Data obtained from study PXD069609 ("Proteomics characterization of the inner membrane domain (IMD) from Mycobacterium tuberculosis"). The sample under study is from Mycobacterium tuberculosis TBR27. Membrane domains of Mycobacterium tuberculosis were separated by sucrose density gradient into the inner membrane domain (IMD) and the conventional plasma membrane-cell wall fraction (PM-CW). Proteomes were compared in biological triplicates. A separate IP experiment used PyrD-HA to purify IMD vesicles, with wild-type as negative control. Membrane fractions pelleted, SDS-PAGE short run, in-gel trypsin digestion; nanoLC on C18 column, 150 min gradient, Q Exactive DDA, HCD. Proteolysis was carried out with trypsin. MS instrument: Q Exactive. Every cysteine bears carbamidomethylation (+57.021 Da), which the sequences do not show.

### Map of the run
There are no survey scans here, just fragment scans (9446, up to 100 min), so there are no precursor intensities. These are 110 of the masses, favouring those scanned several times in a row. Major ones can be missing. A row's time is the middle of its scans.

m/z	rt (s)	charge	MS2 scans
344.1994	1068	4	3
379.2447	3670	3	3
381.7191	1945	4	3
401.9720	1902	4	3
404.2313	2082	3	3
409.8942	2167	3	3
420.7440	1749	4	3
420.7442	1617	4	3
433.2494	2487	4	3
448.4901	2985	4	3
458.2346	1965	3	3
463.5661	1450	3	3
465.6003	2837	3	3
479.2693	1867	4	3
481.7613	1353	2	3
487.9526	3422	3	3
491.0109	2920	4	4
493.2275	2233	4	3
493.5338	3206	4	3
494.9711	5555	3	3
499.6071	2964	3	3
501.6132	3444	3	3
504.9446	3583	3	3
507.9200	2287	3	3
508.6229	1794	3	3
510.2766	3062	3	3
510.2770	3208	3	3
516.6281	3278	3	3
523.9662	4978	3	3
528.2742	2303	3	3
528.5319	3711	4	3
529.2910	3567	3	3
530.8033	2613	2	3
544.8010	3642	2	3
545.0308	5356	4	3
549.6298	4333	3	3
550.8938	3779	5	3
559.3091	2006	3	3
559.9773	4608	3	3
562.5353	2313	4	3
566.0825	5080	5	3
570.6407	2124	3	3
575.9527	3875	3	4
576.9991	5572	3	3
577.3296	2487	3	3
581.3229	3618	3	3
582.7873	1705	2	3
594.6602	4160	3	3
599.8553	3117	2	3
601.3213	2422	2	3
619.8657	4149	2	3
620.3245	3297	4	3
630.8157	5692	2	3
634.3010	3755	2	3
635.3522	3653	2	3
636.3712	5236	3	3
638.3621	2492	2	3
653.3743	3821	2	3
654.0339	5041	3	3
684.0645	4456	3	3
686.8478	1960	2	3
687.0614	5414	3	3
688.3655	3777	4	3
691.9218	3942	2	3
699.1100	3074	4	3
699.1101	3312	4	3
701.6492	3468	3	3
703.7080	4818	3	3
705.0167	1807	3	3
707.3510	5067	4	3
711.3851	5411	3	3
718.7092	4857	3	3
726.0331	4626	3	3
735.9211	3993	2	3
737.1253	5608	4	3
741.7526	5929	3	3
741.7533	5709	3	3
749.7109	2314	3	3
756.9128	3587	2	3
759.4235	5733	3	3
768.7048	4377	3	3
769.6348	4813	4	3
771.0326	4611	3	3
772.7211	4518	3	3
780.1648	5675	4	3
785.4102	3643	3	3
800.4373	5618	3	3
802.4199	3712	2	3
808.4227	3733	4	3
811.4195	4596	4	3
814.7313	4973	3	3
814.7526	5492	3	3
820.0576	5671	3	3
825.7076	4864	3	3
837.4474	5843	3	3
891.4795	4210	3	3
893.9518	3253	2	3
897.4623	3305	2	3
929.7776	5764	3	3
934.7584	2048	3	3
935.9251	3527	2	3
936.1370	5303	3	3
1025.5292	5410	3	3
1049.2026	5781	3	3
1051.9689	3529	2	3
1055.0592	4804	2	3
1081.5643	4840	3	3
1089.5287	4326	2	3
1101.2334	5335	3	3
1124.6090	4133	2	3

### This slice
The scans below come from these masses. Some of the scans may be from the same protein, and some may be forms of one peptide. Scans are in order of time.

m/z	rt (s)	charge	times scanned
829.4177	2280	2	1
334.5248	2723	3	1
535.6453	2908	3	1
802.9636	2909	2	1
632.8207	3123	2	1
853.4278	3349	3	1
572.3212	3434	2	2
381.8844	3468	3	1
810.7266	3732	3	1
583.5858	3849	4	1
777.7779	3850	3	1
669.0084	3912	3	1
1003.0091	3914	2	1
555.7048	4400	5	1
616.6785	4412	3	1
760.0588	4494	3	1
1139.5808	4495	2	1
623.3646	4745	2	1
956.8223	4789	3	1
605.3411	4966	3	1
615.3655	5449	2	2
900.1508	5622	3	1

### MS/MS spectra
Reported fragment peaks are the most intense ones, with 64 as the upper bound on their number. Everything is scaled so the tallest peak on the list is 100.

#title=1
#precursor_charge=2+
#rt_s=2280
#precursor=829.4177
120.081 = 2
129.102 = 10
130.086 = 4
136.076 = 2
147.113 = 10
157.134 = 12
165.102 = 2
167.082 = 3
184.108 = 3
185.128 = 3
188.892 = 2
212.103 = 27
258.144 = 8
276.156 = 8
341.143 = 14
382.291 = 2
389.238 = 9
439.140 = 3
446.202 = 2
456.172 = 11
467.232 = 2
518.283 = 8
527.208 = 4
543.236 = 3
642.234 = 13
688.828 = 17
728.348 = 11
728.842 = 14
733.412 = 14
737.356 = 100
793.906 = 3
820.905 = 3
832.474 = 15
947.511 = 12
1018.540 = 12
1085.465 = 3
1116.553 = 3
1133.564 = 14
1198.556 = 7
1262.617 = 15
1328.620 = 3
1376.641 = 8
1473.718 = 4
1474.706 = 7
Fragment ions: y1-H2O (129.102), y1-NH3 (130.086), y1 (147.113), a2 (157.134), int PN-CO (184.108), b2 (185.128), int PN (212.103), y2-H2O (258.144), y2 (276.156), int PNE (341.143), y3 (389.238), int PNED (456.172), y4 (518.283), int PNEDA (527.208), int PNEDAD (642.234), y12²⁺ (688.828), y13-H2O²⁺ (728.348), y13-NH3²⁺ (728.842), y6 (733.412), y13²⁺ (737.356), y14²⁺ (793.906), precursor-NH3²⁺ (820.905), y7 (832.474), y8 (947.511), y9 (1018.540), y10-NH3 (1116.553), y10 (1133.564), y11 (1262.617), y12 (1376.641), y13 (1473.718), y13 M+1 (1474.706)
Interpretation: ALPNEDADVSKEIEK - very high, 99%
From: Dihydrolipoyl dehydrogenase (lpdC, P9WHH9)

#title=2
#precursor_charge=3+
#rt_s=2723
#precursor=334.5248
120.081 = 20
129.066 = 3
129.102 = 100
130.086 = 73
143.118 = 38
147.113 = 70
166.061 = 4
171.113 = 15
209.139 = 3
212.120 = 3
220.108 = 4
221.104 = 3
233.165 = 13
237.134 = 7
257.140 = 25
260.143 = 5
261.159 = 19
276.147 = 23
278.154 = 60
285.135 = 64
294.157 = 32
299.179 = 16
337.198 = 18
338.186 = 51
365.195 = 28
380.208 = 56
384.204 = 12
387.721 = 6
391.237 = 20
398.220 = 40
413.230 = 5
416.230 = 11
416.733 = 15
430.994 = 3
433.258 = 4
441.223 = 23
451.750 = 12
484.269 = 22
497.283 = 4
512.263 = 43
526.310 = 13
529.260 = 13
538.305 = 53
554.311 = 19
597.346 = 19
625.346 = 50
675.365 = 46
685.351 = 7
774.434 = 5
Fragment ions: imm F (120.081), int AG (129.066), y1-H2O (129.102), y1-NH3 (130.086), a2 (143.118), y1 (147.113), b2 (171.113), int VH-CO (209.139), int FL-CO (233.165), int VH (237.134), int HF-CO (257.140), y2-H2O (260.143), int FL (261.159), y2 (278.154), int HF (285.135), int GVH (294.157), y5²⁺ (338.186), int AGVH (365.195), int VHF (384.204), y6²⁺ (387.721), y3 (391.237), int HFL (398.220), y7²⁺ (416.230), int GVHF (441.223), y8²⁺ (451.750), int VHFL (497.283), int HFLM (529.260), y4 (538.305), y5 (675.365), y6 (774.434)
Interpretation: VAGVHFLMK - very high, 99%
From: Dihydrolipoyl dehydrogenase (lpdC, P9WHH9)

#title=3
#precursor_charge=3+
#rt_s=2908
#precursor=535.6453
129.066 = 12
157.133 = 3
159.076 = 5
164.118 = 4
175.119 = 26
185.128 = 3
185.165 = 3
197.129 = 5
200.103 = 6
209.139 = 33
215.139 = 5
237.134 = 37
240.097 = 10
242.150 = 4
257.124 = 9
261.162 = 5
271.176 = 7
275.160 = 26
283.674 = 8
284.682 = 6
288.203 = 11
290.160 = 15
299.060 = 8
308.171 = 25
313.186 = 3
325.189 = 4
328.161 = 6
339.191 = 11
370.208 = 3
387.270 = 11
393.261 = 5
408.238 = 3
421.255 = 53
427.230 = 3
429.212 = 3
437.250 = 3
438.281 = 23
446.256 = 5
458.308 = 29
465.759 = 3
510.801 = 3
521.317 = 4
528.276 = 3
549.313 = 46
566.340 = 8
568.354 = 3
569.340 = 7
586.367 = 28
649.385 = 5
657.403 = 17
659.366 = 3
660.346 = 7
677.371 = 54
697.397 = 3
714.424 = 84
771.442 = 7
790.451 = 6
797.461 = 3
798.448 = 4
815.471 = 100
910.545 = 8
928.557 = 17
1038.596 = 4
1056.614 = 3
Fragment ions: int GA (129.066), int AL-CO (157.133), int TG (159.076), y1 (175.119), int AL (185.128), int LT-H2O (197.129), int AQ (200.103), a2 (209.139), int LT (215.139), b2 (237.134), int LQ (242.150), int QQ (257.124), y2-NH3 (271.176), b5²⁺ (275.160), y2 (288.203), b3-H2O (290.160), b3 (308.171), int ALQ (313.186), int GAQA (328.161), b6²⁺ (339.191), int LQQ (370.208), y3 (387.270), a4 (393.261), y8²⁺ (408.238), b4 (421.255), b8-H2O²⁺ (437.250), b8²⁺ (446.256), y4 (458.308), b9-H2O²⁺ (465.759), a5 (521.317), b5 (549.313), y5-NH3 (569.340), y5 (586.367), y12²⁺ (649.385), y6 (657.403), b13²⁺ (659.366), b6-NH3 (660.346), b6 (677.371), y7-NH3 (697.397), y7 (714.424), b7 (790.451), y8-H2O (797.461), y8-NH3 (798.448), y8 (815.471), y9-H2O (910.545), y9 (928.557), y10-H2O (1038.596), y10 (1056.614)
Interpretation: HVALQQLTGAQAVIR - very high, 99%
From: Acetolactate synthase large subunit IlvB1 (ilvB1, P9WG41)

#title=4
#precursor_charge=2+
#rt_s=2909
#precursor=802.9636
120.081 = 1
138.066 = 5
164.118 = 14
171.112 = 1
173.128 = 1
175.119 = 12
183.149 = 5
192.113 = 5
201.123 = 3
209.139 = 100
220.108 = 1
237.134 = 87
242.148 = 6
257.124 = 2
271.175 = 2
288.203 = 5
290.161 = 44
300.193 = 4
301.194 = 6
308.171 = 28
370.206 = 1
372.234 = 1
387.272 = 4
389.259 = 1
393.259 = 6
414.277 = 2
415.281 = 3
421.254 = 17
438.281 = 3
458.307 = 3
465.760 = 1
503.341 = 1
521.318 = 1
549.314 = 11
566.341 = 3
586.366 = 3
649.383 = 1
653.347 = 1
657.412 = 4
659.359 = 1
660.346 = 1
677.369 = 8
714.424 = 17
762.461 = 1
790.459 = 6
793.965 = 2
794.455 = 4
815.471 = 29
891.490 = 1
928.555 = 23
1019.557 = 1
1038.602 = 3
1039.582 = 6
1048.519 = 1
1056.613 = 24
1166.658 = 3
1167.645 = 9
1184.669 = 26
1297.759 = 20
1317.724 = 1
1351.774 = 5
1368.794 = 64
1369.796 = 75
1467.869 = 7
The same neutral mass as scan 3, in a different charge state and at about the same time. Recurring here: scan 3's y3, y4, y5, y7, y8, y9, y10 and y12²⁺.
Fragment ions: int VA (171.112), y1 (175.119), a2 (209.139), b2 (237.134), int LQ (242.148), int QQ (257.124), y2-NH3 (271.175), y2 (288.203), b3-H2O (290.161), b3 (308.171), int LQQ (370.206), y3 (387.272), a4 (393.259), b4 (421.254), y4 (458.307), b9-H2O²⁺ (465.760), a5 (521.318), b5 (549.314), y5 (586.366), y12²⁺ (649.383), b13²⁺ (659.359), b6-NH3 (660.346), b6 (677.369), y7 (714.424), a7 (762.461), b7 (790.459), precursor-H2O²⁺ (793.965), precursor-NH3²⁺ (794.455), y8 (815.471), y9 (928.555), b10 (1019.557), y10-H2O (1038.602), y10-NH3 (1039.582), y10 (1056.613), y11-H2O (1166.658), y11-NH3 (1167.645), y11 (1184.669), y12 (1297.759), b13 (1317.724), y13-NH3 (1351.774), y13 (1368.794), y13 M+1 (1369.796), y14 (1467.869)
Interpretation: HVALQQLTGAQAVIR - very high, 99%
From: Acetolactate synthase large subunit IlvB1 (ilvB1, P9WG41)

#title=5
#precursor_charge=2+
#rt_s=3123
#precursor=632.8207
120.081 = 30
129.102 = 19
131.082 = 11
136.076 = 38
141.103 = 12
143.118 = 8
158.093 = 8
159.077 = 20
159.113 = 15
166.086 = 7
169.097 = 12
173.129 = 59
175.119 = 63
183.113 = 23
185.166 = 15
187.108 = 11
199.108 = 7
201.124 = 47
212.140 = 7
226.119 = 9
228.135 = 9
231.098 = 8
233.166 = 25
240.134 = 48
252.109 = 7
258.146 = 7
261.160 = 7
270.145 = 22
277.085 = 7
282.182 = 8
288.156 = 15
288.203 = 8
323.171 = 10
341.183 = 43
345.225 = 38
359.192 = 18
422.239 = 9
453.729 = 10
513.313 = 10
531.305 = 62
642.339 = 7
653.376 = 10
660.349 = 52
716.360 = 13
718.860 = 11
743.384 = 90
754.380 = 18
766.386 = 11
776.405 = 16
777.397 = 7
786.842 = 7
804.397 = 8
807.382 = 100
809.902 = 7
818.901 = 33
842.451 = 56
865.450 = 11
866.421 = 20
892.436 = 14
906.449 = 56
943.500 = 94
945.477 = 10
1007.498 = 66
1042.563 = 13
Fragment ions: a2 (131.082), y1-NH3 (158.093), b2 (159.077), int SV-CO (159.113), int SV-H2O (169.097), int VT-CO (173.129), y1 (175.119), int VT-H2O (183.113), int SV (187.108), int VT (201.124), b3-H2O (240.134), b3 (258.146), int SVT-H2O (270.145), int M(+15.99)E (277.085), int SVT (288.156), y2 (288.203), b4-H2O (341.183), y3 (345.225), b4 (359.192), y7²⁺ (453.729), y4 (531.305), y5-H2O (642.339), y5 (660.349), y6-CH4SO (743.384), y6 (807.382), y7-CH4SO (842.451), y7 (906.449), y8-CH4SO (943.500), y8 (1007.498), y9-CH4SO (1042.563)
Interpretation: ASVTVM(+15.99)EWGLR - very high, 99%
From: Uncharacterized protein Rv1993c (Rv1993c, P9WLP5)

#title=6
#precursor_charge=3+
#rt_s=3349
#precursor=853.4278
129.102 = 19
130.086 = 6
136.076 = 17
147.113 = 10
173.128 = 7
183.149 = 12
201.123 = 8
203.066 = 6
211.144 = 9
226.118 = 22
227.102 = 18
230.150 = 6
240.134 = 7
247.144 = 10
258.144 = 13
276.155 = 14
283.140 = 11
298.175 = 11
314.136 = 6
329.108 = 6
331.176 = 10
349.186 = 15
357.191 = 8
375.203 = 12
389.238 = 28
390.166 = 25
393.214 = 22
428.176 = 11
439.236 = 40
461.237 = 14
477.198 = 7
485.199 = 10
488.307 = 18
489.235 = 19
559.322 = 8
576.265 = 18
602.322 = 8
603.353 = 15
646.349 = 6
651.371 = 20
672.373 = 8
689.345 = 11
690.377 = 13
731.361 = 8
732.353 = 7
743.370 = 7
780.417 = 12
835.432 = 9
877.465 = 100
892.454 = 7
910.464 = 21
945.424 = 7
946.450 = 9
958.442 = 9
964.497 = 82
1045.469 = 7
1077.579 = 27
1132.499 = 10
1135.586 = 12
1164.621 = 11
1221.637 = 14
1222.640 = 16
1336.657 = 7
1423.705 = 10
Fragment ions: y1-H2O (129.102), y1-NH3 (130.086), imm Y (136.076), y1 (147.113), int LS-CO (173.128), int PL-CO (183.149), int LS (201.123), int SD (203.066), int PL (211.144), int PQ (226.118), int PE (227.102), b2 (230.150), y2-H2O (258.144), y2 (276.155), int GPQ (283.140), int PLS (298.175), int SPE (314.136), b3-H2O (375.203), y3 (389.238), int PEY (390.166), b3 (393.214), int PQSD (428.176), y7²⁺ (439.236), int YPLS (461.237), int SPEY (477.198), int PQSDG (485.199), y4 (488.307), int PEYV (489.235), y11-H2O²⁺ (602.322), b5 (603.353), y5 (651.371), b6-H2O (672.373), b6 (690.377), int PEYVIE (731.361), int PEYVIE M+1 (732.353), y6 (780.417), b7-H2O (835.432), y7 (877.465), b8-H2O (892.454), b8 (910.464), y8 (964.497), y9 (1077.579), b10 (1135.586), y10 (1164.621), y11 (1221.637), y11 M+1 (1222.640), y12 (1336.657), y13 (1423.705)
Interpretation: KTYPLSYGPQSDGSLSPEYVIEK - very high, 99%
From: Acetolactate synthase large subunit IlvB1 (ilvB1, P9WG41)

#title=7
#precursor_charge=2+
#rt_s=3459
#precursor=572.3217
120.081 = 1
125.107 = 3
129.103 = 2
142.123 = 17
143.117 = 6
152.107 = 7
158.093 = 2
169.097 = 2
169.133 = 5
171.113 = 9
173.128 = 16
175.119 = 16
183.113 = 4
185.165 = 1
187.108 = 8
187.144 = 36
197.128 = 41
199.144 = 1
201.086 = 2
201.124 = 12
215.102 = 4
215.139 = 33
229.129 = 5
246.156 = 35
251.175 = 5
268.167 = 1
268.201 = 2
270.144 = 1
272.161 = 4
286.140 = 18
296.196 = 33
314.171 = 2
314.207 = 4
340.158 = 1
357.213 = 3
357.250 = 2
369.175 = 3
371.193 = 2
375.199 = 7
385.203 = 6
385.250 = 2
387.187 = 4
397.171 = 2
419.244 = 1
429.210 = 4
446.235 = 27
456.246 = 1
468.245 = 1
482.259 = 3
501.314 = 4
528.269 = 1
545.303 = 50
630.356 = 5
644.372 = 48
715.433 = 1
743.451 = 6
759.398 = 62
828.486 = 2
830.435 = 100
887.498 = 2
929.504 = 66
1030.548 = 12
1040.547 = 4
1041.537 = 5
Fragment ions: int VA-CO (143.117), y1-NH3 (158.093), int VA (171.113), int TV-CO (173.128), y1 (175.119), int TV-H2O (183.113), int DV-CO (187.108), a2 (187.144), b2-H2O (197.128), int VV (199.144), int AE (201.086), int TV (201.124), int DV (215.102), b2 (215.139), y2-NH3 (229.129), y2 (246.156), int TVA (272.161), int VAD (286.140), b3-H2O (296.196), int DVV (314.171), b3 (314.207), y7-H2O²⁺ (371.193), y3 (375.199), int VADV (385.203), int TVAD (387.187), y4-NH3 (429.210), y4 (446.235), y9-H2O²⁺ (456.246), b5-H2O (482.259), y5 (545.303), y6 (644.372), y7 (759.398), y8 (830.435), y9 (929.504), y10 (1030.548)
Interpretation: LTVADVVAEAR - very high, 99%
From: Uncharacterized protein Rv1993c (Rv1993c, P9WLP5)

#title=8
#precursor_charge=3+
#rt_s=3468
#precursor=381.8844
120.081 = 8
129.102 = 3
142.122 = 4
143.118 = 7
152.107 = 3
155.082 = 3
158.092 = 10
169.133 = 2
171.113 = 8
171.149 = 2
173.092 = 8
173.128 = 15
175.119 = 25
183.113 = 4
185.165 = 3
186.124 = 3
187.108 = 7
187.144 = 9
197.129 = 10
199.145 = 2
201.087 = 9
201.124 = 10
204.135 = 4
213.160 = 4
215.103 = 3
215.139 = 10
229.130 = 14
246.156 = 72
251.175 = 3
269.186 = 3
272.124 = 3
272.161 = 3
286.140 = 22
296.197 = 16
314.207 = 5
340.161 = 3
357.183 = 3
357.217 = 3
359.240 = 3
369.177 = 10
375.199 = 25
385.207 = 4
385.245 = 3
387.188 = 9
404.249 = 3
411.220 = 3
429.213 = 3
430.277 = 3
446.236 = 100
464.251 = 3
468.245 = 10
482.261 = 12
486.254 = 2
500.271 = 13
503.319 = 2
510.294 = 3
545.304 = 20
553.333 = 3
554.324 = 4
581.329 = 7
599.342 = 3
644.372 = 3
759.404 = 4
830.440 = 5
The same neutral mass as scan 7, at another charge and at about the same time. Recurring here: scan 7's y1, y2, y3, y4, y5, y6, y7 and y8.
Fragment ions: int VA-CO (143.118), y1-NH3 (158.092), int VA (171.113), int VV-CO (171.149), int AE-CO (173.092), int TV-CO (173.128), y1 (175.119), int TV-H2O (183.113), int DV-CO (187.108), a2 (187.144), b2-H2O (197.129), int VV (199.145), int AE (201.087), int TV (201.124), int DV (215.103), b2 (215.139), y2-NH3 (229.130), y2 (246.156), int AEA (272.124), int TVA (272.161), int VAD (286.140), b3-H2O (296.197), b3 (314.207), y3-H2O (357.183), y3 (375.199), int VADV (385.207), b4 (385.245), int TVAD (387.188), y4-NH3 (429.213), y4 (446.236), b5-H2O (482.261), b5 (500.271), y5 (545.304), b6-H2O (581.329), b6 (599.342), y6 (644.372), y7 (759.404), y8 (830.440)
Interpretation: LTVADVVAEAR - very high, 99%
From: Uncharacterized protein Rv1993c (Rv1993c, P9WLP5)

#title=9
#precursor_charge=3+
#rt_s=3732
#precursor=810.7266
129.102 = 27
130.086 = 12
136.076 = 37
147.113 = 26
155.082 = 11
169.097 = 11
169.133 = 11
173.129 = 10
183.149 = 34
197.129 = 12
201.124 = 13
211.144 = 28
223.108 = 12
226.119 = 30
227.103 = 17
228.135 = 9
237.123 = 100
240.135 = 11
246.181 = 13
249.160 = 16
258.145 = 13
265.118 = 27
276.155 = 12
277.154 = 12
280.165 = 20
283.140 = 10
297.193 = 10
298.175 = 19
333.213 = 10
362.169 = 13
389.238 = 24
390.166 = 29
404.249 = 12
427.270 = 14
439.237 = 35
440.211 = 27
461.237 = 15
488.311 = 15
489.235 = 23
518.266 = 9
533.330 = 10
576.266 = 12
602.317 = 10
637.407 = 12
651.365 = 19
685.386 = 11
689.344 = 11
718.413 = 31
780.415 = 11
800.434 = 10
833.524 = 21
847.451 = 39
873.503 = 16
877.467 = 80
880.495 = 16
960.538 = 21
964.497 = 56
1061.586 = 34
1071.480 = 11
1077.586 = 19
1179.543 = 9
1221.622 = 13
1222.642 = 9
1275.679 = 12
Relative to scan 6, the neutral mass is about 128.10 Da lighter. Shared peaks include scan 6's y3, y4, y5, y6, y7, y7²⁺, y8 and y9. Shifted by that mass: that scan's b3 to 265.118 (b2 here).
Fragment ions: y1-H2O (129.102), y1-NH3 (130.086), imm Y (136.076), y1 (147.113), int GP (155.082), int LS-CO (173.129), int PL-CO (183.149), int LS (201.124), int PL (211.144), int PQ (226.119), int PE (227.103), a2 (237.123), y2-H2O (258.145), b2 (265.118), y2 (276.155), int PLS-H2O (280.165), int GPQ (283.140), int PLS (298.175), b3 (362.169), y3 (389.238), int PEY (390.166), y7²⁺ (439.237), int YPLS (461.237), y4 (488.311), int PEYV (489.235), int PLSYG (518.266), y11-H2O²⁺ (602.317), y5 (651.365), y6 (780.415), y7 (877.467), y8 (964.497), y9 (1077.586)
Interpretation: TYPLSYGPQSDGSLSPEYVIEK - very high, 99%
From: Acetolactate synthase large subunit IlvB1 (ilvB1, P9WG41)
Likely also present: IGKQPIPVPAGVDVTIEGQSISVK, 3+, precursor 811.46. Ions: y2 (246.181), y3 (333.213), b4 (427.270), y5 (533.330), b6 (637.407), y7 (718.413), b8 (833.524), y8 (847.451), y9 (960.538), y10 (1061.586), y12 (1275.679)

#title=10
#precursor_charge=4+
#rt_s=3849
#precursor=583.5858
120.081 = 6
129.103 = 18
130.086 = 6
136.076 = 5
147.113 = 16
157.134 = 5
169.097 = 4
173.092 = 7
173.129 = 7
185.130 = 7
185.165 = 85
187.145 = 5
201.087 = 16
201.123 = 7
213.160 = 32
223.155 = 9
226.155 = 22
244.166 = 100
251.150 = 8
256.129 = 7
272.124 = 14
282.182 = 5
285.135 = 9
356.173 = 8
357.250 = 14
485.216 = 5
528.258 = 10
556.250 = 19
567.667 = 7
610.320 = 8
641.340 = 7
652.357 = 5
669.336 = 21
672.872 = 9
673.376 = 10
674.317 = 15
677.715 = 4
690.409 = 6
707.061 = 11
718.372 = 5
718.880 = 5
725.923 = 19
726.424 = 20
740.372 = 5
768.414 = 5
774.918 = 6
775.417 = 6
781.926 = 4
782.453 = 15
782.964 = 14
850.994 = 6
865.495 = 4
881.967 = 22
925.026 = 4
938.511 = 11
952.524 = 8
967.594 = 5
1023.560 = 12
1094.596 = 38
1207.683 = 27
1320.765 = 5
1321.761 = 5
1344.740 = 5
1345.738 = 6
Fragment ions: imm F (120.081), y1-H2O (129.103), y1-NH3 (130.086), y1 (147.113), int LA-CO (157.134), int AE-CO (173.092), int LA (185.130), a2 (185.165), int AE (201.087), b2 (213.160), int HI-CO (223.155), y2-H2O (226.155), y2 (244.166), int HI (251.150), int AEA (272.124), int FH (285.135), int AFH (356.173), y3 (357.250), int EAFH (485.216), y17³⁺ (567.667), y14²⁺ (690.409), y21³⁺ (707.061), y15²⁺ (725.923), y15²⁺ M+1 (726.424), b16²⁺ (774.918), b16²⁺ M+1 (775.417), y17²⁺ (850.994), b9 (952.524), b10 (1023.560)
Interpretation: VLAEAFHIAASGRPGAVLVDIPK - high, 90%
From: Acetolactate synthase large subunit IlvB1 (ilvB1, P9WG41)

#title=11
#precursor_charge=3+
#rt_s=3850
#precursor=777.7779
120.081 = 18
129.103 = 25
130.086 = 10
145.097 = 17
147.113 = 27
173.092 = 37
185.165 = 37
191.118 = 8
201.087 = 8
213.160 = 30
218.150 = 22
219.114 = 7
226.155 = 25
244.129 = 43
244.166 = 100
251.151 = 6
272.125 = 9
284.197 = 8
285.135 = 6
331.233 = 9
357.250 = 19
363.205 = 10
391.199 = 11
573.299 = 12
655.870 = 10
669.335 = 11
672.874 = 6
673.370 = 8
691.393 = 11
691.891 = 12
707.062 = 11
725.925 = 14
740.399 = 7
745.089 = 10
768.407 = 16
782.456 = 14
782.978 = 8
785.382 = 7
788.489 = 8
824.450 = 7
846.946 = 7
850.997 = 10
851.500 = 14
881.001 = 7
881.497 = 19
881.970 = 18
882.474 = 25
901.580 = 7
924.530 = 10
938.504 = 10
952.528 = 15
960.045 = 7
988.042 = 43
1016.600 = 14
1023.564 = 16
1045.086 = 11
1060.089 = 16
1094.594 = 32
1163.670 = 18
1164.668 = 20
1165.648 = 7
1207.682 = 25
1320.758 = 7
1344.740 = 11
Same neutral mass as scan 10, in a different charge state and at about the same time. Recurring here: that scan's b9, b10, y1, y2, y3, y15²⁺, y17²⁺ and y21³⁺.
Fragment ions: imm F (120.081), y1-H2O (129.103), y1-NH3 (130.086), y1 (147.113), a2 (185.165), int AF-CO (191.118), int AE (201.087), b2 (213.160), int AF (219.114), y2-H2O (226.155), y2 (244.166), int HI (251.151), int AEA (272.125), b3 (284.197), int FH (285.135), y3 (357.250), y21³⁺ (707.062), y15²⁺ (725.925), b7 (768.407), b17²⁺ (824.450), y17²⁺ (850.997), y17²⁺ M+1 (851.500), b18²⁺ (881.001), b8 (881.497), y18²⁺ (924.530), b9 (952.528), y19²⁺ (960.045), b20²⁺ (988.042), b10 (1023.564), y21²⁺ (1060.089)
Interpretation: VLAEAFHIAASGRPGAVLVDIPK - very high, 99%
From: Acetolactate synthase large subunit IlvB1 (ilvB1, P9WG41)
Likely also present: TAAFFDLDKTIIAK, 2+, precursor 777.43. Ions: b2 (173.092), y2 (218.150), b3 (244.129), y3 (331.233), b4 (391.199), y7 (788.489), y8 (901.580), y9 (1016.600), y10 (1163.670)

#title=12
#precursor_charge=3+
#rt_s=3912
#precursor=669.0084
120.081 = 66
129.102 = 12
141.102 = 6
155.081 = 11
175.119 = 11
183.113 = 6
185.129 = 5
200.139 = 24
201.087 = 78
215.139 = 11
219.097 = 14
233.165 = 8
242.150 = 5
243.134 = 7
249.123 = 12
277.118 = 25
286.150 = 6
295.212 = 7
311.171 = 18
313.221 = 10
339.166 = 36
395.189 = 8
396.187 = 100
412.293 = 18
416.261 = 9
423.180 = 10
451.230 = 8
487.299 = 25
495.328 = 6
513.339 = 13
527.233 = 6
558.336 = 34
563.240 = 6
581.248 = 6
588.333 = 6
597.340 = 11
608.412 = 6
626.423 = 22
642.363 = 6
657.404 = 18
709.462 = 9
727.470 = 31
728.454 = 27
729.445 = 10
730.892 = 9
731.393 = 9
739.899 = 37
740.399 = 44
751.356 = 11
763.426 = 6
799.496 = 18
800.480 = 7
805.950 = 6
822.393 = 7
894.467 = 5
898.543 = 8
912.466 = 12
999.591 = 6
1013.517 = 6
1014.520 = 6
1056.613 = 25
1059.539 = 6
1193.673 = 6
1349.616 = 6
Fragment ions: int PG (155.081), y1 (175.119), int AL (185.129), int LQ (242.150), y2-NH3 (286.150), a3 (311.171), b3 (339.166), b4 (396.187), y3 (416.261), int PGMH (423.180), y4 (487.299), b5 (527.233), y5 (558.336), int PGMHGT (581.248), y12-H2O²⁺ (588.333), y12²⁺ (597.340), y6 (657.404), y15-H2O²⁺ (730.892), y15-H2O²⁺ M+1 (731.393), y15²⁺ (739.899), y15²⁺ M+1 (740.399), b16-NH3²⁺ (751.356), y9 (898.543), y10 (999.591), y11 (1056.613), y12 (1193.673)
Interpretation: (-17.03)-QNLGMPGMHGTVAAVAALQR - very high, 99%
From: Acetolactate synthase large subunit IlvB1 (ilvB1, P9WG41)

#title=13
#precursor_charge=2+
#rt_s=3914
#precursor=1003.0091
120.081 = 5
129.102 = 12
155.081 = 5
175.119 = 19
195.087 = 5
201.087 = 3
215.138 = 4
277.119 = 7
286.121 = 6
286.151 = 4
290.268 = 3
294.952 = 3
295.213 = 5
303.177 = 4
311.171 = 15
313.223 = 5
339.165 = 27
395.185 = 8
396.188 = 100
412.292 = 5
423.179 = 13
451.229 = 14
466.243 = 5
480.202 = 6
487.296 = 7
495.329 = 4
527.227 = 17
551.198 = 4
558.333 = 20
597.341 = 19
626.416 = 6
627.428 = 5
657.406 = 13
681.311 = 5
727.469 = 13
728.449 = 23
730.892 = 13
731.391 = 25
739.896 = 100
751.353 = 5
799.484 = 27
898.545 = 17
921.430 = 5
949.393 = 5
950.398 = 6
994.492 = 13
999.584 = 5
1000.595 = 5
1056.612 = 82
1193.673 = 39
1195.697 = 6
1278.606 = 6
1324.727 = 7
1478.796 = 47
The same neutral mass as scan 12, in a different charge state and at about the same time. Shared peaks include that scan's y5, y6, y9, y10, y11, y12, y12²⁺ and y15²⁺.
Fragment ions: int PG (155.081), y1 (175.119), int HG (195.087), int GMP (286.121), y2-NH3 (286.151), y2 (303.177), a3 (311.171), b3 (339.165), b4 (396.188), int PGMH (423.179), int PGMHG (480.202), y4 (487.296), b5 (527.227), y5 (558.333), y12²⁺ (597.341), y6 (657.406), b7 (681.311), y7 (728.449), y15-H2O²⁺ (730.892), y15-NH3²⁺ (731.391), y15²⁺ (739.896), b16-NH3²⁺ (751.353), y8 (799.484), y9 (898.545), b9 (949.393), b9 M+1 (950.398), precursor-NH3²⁺ (994.492), y10 (999.584), y10 M+1 (1000.595), y11 (1056.612), y12 (1193.673), y13 (1324.727), y15 (1478.796)
Interpretation: (-17.03)-QNLGMPGMHGTVAAVAALQR - very high, 99%
From: Acetolactate synthase large subunit IlvB1 (ilvB1, P9WG41)

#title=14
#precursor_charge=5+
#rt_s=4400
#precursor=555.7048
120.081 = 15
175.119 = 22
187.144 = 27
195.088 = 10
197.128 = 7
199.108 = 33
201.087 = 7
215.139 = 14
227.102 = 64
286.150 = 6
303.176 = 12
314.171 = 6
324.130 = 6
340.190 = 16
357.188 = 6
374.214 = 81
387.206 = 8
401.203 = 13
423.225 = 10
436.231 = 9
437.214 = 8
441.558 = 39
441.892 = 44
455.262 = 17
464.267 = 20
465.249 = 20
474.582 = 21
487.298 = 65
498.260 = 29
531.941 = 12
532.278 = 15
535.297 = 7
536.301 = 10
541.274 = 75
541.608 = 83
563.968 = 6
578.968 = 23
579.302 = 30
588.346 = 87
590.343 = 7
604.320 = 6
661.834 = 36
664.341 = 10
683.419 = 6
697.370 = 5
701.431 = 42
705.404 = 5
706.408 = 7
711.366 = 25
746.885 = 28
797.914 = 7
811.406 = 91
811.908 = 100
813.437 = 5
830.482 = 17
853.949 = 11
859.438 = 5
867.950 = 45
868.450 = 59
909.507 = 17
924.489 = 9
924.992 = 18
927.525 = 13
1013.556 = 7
Fragment ions: y1 (175.119), int LT-CO (187.144), b2 (195.088), int LT-H2O (197.128), int PE-CO (199.108), int AE (201.087), int LT (215.139), int PE (227.102), y2-NH3 (286.150), y2 (303.176), int AEL (314.171), b3 (324.130), int LPE (340.190), y3-NH3 (357.188), y3 (374.214), b8²⁺ (401.203), b4 (437.214), b13³⁺ (441.558), b13³⁺ M+1 (441.892), y8-H2O²⁺ (455.262), y8²⁺ (464.267), b14³⁺ (474.582), y4 (487.298), b15³⁺ (498.260), b16³⁺ (541.274), b16³⁺ M+1 (541.608), b17³⁺ (578.968), b17³⁺ M+1 (579.302), y5 (588.346), b12²⁺ (604.320), b13²⁺ (661.834), b7 (664.341), y6-H2O (683.419), y6 (701.431), b14²⁺ (711.366), b15²⁺ (746.885), b16²⁺ (811.406), b16²⁺ M+1 (811.908), b17²⁺ (867.950), b17²⁺ M+1 (868.450), y8-H2O (909.507), b18²⁺ (924.489), b18²⁺ M+1 (924.992), y8 (927.525), b10 (1013.556)
Interpretation: HGELLGGHLVGHDVAELLPELTLAQR - very high, 99%
From: Dihydrolipoyl dehydrogenase (lpdC, P9WHH9)

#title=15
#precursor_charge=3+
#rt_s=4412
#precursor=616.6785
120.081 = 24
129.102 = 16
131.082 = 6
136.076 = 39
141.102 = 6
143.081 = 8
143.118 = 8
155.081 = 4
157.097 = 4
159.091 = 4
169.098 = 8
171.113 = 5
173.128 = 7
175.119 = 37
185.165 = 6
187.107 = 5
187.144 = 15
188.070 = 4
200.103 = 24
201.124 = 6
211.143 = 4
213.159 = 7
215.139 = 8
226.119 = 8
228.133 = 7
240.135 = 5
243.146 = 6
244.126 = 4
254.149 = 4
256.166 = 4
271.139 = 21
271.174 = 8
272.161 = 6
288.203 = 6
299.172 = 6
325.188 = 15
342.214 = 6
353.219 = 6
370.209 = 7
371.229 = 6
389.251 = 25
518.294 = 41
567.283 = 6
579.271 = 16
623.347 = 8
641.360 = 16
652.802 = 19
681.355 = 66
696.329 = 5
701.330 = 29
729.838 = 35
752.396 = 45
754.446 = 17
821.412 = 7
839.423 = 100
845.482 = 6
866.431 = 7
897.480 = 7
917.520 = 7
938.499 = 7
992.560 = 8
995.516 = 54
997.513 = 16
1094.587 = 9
Fragment ions: int VG-CO (129.102), imm Y (136.076), b2 (143.081), int AV-CO (143.118), int VG (157.097), int VS-H2O (169.098), int AV (171.113), y1 (175.119), int VL-CO (185.165), int VS (187.107), int LT-CO (187.144), b3 (200.103), int VL (213.159), int LT (215.139), int GVS-H2O (226.119), int GAV (228.133), a4 (243.146), int GVS (244.126), int LTG-H2O (254.149), int VGV (256.166), b4 (271.139), y2-NH3 (271.174), int LTG (272.161), y2 (288.203), int AGAV (299.172), a5 (342.214), b5 (370.209), int VLTG (371.229), y3 (389.251), y4 (518.294), b8-H2O (623.347), b8 (641.360), y5 (681.355), y6 (752.396), b9 (754.446), y7-H2O (821.412), y7 (839.423), y8 (938.499), y9 (995.516), y10 (1094.587)
Interpretation: AAGAVLTGLVGVSAYETLR - very high, 99%
From: Uncharacterized protein Rv1993c (Rv1993c, P9WLP5)

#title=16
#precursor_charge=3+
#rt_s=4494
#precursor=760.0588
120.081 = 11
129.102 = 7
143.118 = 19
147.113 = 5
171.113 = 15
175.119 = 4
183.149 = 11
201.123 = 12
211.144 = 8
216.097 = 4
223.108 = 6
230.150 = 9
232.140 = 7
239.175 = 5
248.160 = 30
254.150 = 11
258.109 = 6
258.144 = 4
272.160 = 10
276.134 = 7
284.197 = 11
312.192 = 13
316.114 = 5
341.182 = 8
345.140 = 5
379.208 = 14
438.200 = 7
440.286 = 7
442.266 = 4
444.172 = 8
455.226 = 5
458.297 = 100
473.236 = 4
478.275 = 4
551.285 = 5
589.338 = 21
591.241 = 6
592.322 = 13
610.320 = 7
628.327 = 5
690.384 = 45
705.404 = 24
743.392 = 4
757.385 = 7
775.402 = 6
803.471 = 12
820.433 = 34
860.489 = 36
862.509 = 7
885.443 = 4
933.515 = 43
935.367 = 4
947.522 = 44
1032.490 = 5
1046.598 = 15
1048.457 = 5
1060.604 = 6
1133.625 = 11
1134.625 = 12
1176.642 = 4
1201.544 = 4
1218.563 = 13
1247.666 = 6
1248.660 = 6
Fragment ions: imm F (120.081), y1-H2O (129.102), a2 (143.118), y1 (147.113), b2 (171.113), int PI-CO (183.149), int IS (201.123), int PI (211.144), y2-H2O (230.150), y2 (248.160), int IGT-H2O (254.150), int QE (258.109), int ISG (258.144), int IGT (272.160), int FQ (276.134), b3 (284.197), int PIT (312.192), int EAD (316.114), int GTDA (345.140), y4-H2O (440.286), b5 (442.266), int QEAD (444.172), y4 (458.297), y5 (589.338), b7-H2O (610.320), b7 (628.327), y6 (690.384), b8-H2O (757.385), b8 (775.402), y7 (803.471), y8 (860.489), b9-H2O (885.443), y9 (947.522), b10 (1032.490), y10 (1060.604), b12-NH3 (1201.544), b12 (1218.563)
Interpretation: GLIGTDAFQEADISGITMPITK - very high, 99%
From: Acetolactate synthase large subunit IlvB1 (ilvB1, P9WG41)

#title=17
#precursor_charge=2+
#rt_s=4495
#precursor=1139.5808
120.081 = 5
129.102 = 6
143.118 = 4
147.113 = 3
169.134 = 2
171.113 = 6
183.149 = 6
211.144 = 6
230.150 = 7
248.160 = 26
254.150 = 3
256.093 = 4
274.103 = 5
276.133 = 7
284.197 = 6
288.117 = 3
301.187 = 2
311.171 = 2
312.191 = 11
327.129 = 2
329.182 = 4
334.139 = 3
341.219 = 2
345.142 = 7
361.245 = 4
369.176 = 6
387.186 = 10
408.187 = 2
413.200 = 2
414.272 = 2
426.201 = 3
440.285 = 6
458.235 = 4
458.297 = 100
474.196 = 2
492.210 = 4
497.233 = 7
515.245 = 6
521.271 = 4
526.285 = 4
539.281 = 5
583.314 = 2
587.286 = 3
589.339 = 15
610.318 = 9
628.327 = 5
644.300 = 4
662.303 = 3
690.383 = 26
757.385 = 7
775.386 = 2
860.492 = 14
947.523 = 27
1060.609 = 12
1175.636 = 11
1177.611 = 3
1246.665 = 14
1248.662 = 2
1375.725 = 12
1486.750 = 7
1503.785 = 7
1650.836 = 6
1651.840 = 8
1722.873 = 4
Same neutral mass as scan 16, at another charge and at about the same time. The peaks in common include scan 16's y1, y2, y4, y5, y6, y8, y9 and y10.
Fragment ions: imm F (120.081), y1-H2O (129.102), a2 (143.118), y1 (147.113), b2 (171.113), int PI-CO (183.149), int PI (211.144), y2-H2O (230.150), y2 (248.160), int GTD-H2O (256.093), int GTD (274.103), int FQ (276.133), b3 (284.197), int TDA (288.117), int PIT (312.191), int DAF (334.139), b4 (341.219), int GTDA (345.142), y3 (361.245), int IGTD (387.186), y4-H2O (440.285), y4 (458.297), b6-H2O (539.281), y5 (589.339), b7-H2O (610.318), b7 (628.327), y6 (690.383), b8-H2O (757.385), y8 (860.492), y9 (947.523), y10 (1060.609), y11 (1175.636), y12 (1246.665), y13 (1375.725), y14-NH3 (1486.750), y14 (1503.785), y15 (1650.836), y15 M+1 (1651.840)
Interpretation: GLIGTDAFQEADISGITMPITK - very high, 99%
From: Acetolactate synthase large subunit IlvB1 (ilvB1, P9WG41)

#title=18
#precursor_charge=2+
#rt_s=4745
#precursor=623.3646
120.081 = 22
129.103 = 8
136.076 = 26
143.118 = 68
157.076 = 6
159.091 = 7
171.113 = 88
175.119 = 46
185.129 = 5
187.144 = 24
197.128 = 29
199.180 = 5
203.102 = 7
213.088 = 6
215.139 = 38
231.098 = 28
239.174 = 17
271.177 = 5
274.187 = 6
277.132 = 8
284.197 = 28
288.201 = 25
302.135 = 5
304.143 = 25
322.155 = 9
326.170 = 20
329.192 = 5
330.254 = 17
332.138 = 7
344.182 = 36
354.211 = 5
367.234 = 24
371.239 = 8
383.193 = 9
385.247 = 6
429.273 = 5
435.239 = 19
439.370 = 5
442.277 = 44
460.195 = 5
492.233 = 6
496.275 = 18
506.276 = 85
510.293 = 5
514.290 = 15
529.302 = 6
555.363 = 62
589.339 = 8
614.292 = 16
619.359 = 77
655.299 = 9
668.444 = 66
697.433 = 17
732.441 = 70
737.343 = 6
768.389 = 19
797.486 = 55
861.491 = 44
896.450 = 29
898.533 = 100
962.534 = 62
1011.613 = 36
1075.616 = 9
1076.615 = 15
Fragment ions: a2 (143.118), b2 (171.113), y1 (175.119), int IA (185.129), int IT-CO (187.144), int IT-H2O (197.128), int TE-CO (203.102), int TE-H2O (213.088), int IT (215.139), int TE (231.098), y2-NH3 (271.177), b3 (284.197), y2 (288.201), int ITE-H2O (326.170), int ITE (344.182), b4-H2O (367.234), y3-CH4SO (371.239), b4 (385.247), y3 (435.239), y4-CH4SO (442.277), b5-H2O (496.275), y4 (506.276), b5 (514.290), y9-H2O²⁺ (529.302), y5-CH4SO (555.363), y5 (619.359), y6-CH4SO (668.444), y6 (732.441), y7-CH4SO (797.486), y7 (861.491), y8-CH4SO (898.533), y8 (962.534), y9-CH4SO (1011.613), y9 (1075.616)
Interpretation: AVITELIAM(+15.99)LR - very high, 99%
From: Acetolactate synthase large subunit IlvB1 (ilvB1, P9WG41)

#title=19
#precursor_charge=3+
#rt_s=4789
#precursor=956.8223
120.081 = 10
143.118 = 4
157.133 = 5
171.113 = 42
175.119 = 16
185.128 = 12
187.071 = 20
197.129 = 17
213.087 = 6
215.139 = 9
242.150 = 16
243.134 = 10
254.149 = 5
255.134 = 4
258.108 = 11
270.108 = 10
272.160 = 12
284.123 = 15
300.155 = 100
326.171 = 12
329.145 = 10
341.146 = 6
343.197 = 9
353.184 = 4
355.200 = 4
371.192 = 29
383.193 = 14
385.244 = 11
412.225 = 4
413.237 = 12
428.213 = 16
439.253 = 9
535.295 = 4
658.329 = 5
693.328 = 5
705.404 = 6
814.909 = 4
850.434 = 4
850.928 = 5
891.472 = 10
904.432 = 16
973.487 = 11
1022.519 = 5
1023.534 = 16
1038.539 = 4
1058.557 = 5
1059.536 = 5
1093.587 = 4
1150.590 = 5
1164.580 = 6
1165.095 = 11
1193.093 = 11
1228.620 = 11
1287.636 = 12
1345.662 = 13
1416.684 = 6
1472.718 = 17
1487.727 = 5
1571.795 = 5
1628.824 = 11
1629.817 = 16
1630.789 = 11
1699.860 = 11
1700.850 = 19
Fragment ions: imm F (120.081), a2 (143.118), int IA-CO (157.133), b2 (171.113), y1 (175.119), int IA (185.128), int GE (187.071), int PD (213.087), int EI-CO (215.139), int IAG (242.150), int EI (243.134), int GPD (270.108), a3 (272.160), int PDA (284.123), b3 (300.155), int AGPD (341.146), int GEIA (371.192), int PDAV (383.193), a4 (385.244), b4 (413.237), y6 (705.404), y14²⁺ (814.909), y15²⁺ (850.434), b18-H2O²⁺ (850.928), y7 (891.472), y17²⁺ (973.487), y8 (1022.519), y19²⁺ (1058.557), y9 (1150.590), y21²⁺ (1164.580), y21²⁺ M+1 (1165.095), y22²⁺ (1193.093), y23²⁺ (1228.620), y10 (1287.636), y12 (1472.718), y13 (1571.795), y14 (1628.824), y14 M+1 (1629.817), y15 (1699.860), b18-H2O (1700.850)
Interpretation: LGEIAGPDAVFVAGVGQHQMWAAQFIR - very high, 99%
From: Acetolactate synthase large subunit IlvB1 (ilvB1, P9WG41)

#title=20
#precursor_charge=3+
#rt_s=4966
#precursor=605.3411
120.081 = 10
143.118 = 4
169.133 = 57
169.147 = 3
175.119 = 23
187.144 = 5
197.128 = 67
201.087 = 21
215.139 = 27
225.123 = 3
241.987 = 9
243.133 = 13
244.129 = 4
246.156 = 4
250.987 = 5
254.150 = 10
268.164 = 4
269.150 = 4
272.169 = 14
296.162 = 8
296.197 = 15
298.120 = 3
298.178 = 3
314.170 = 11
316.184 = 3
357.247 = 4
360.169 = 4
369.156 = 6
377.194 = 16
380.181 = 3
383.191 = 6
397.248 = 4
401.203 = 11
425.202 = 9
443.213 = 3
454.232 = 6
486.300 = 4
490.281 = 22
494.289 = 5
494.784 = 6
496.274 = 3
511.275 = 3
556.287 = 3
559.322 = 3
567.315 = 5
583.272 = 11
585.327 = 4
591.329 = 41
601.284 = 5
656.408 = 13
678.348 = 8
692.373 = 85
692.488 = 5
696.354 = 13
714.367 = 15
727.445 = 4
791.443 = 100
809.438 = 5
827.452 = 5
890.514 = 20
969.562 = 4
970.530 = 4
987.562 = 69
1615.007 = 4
Fragment ions: int PV-CO (169.133), y1 (175.119), int PV (197.128), int AE (201.087), a2 (215.139), b2-H2O (225.123), b2 (243.133), y2 (246.156), int GIP (268.164), y5²⁺ (296.162), int PVV (296.197), int TTL-H2O (298.178), b3 (314.170), int TTL (316.184), y3-NH3 (360.169), y3 (377.194), int PVVT (397.248), int ELTG (401.203), b4-H2O (425.202), b4 (443.213), y4 (490.281), y9²⁺ (494.289), y9²⁺ M+1 (494.784), b5 (556.287), y5 (591.329), y6 (692.373), b7-H2O (696.354), b7 (714.367), y7 (791.443), b8-H2O (809.438), b8 (827.452), y8 (890.514), y9-H2O (969.562), y9-NH3 (970.530), y9 (987.562)
Interpretation: ELAELTGIPVVTTLMAR - very high, 99%
From: Acetolactate synthase large subunit IlvB1 (ilvB1, P9WG41)

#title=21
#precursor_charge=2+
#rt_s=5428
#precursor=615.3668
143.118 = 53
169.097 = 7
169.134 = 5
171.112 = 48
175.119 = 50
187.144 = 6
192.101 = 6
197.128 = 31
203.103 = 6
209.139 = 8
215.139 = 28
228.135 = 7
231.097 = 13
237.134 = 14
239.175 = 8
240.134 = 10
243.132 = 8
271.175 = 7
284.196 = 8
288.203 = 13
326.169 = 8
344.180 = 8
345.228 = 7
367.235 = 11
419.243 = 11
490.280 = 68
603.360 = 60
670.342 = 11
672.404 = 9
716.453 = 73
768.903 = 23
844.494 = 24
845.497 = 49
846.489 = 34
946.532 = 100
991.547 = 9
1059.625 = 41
Relative to scan 18, the neutral mass is about 16.00 Da lighter. The peaks in common include that scan's b2, b3, y1 and y2. Shifted by that mass: scan 18's y3 to 419.243, y4 to 490.280, y5 to 603.360, y6 to 716.453, y7 to 845.497.
Fragment ions: a2 (143.118), b2 (171.112), y1 (175.119), int IT-CO (187.144), int IT-H2O (197.128), int TE-CO (203.103), int IT (215.139), int TE (231.097), int EL (243.132), y2-NH3 (271.175), b3 (284.196), y2 (288.203), int ITE-H2O (326.169), int ITE (344.180), b4-H2O (367.235), y3 (419.243), y4 (490.280), y5 (603.360), y6 (716.453), y7 (845.497), y7 M+1 (846.489), y8 (946.532), y9 (1059.625)
Interpretation: AVITELIAMLR - very high, 99%
From: Acetolactate synthase large subunit IlvB1 (ilvB1, P9WG41)

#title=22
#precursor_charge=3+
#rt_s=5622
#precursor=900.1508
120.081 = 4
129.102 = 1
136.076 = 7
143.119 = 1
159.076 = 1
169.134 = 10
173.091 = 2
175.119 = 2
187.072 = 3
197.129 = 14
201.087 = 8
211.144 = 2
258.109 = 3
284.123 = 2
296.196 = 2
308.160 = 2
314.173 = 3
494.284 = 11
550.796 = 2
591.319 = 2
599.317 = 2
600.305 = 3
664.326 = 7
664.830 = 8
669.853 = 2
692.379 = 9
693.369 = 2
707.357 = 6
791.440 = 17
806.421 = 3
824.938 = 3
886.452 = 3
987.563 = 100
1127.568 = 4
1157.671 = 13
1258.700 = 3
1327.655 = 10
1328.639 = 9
Compared with scan 20, this peptide measures about 884.43 Da heavier. Shared peaks include that scan's y1, y5, y6, y7, y9 and y9²⁺. Moved by the same mass: that scan's b2 to 1127.568 (b10 here), b4 to 1327.655 (b12 here).
Fragment ions: a2 (159.076), int PV-CO (169.134), int AT (173.091), y1 (175.119), b2 (187.072), int PV (197.129), int EA (201.087), int IP (211.144), b3 (258.109), int PVV (296.196), int ELA (314.173), y9²⁺ (494.284), y5 (591.319), b12²⁺ (664.326), b12²⁺ M+1 (664.830), y6 (692.379), y7 (791.440), y9 (987.563), b10 (1127.568), y11 (1157.671), y12 (1258.700), b12 (1327.655), b12 M+1 (1328.639)
Interpretation: GEATEQLRELAELTGIPVVTTLMAR - high, 90%
From: Acetolactate synthase large subunit IlvB1 (ilvB1, P9WG41)

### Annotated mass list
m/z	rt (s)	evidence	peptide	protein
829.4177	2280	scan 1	ALPNEDADVSKEIEK	lpdC
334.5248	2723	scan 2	VAGVHFLMK	lpdC
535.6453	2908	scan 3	HVALQQLTGAQAVIR	ilvB1
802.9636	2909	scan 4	HVALQQLTGAQAVIR	ilvB1
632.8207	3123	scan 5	ASVTVM(+15.99)EWGLR	Rv1993c
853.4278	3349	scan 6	KTYPLSYGPQSDGSLSPEYVIEK	ilvB1
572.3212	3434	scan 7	LTVADVVAEAR	Rv1993c
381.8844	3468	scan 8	LTVADVVAEAR	Rv1993c
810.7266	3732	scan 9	TYPLSYGPQSDGSLSPEYVIEK	ilvB1
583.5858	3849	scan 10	VLAEAFHIAASGRPGAVLVDIPK	ilvB1
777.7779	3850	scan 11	VLAEAFHIAASGRPGAVLVDIPK	ilvB1
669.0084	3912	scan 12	(-17.03)-QNLGMPGMHGTVAAVAALQR	ilvB1
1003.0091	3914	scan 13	(-17.03)-QNLGMPGMHGTVAAVAALQR	ilvB1
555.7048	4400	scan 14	HGELLGGHLVGHDVAELLPELTLAQR	lpdC
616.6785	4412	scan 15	AAGAVLTGLVGVSAYETLR	Rv1993c
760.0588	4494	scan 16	GLIGTDAFQEADISGITMPITK	ilvB1
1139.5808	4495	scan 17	GLIGTDAFQEADISGITMPITK	ilvB1
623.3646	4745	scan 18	AVITELIAM(+15.99)LR	ilvB1
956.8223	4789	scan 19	LGEIAGPDAVFVAGVGQHQMWAAQFIR	ilvB1
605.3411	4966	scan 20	ELAELTGIPVVTTLMAR	ilvB1
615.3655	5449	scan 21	AVITELIAMLR	ilvB1
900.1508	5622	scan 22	GEATEQLRELAELTGIPVVTTLMAR	ilvB1

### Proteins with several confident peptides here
- Scans 1, 2 and 14: 3 peptides of Dihydrolipoyl dehydrogenase (lpdC, P9WHH9). These scans cover residues 94-102, 206-220 and 403-428 of its 464 residues.
- Scans 3, 4, 6, 9, 10, 11, 12, 13, 16, 17, 18, 19, 20, 21 and 22: 10 peptides of Acetolactate synthase large subunit IlvB1 (ilvB1, P9WG41). These scans cover residues 32-46, 140-161, 175-197, 252-276, 285-304, 358-368 and 390-439 of its 618 residues.
- Scans 5, 7, 8 and 15: 3 peptides of Uncharacterized protein Rv1993c (Rv1993c, P9WLP5). These scans cover residues 10-28, 39-49 and 63-73 of its 90 residues.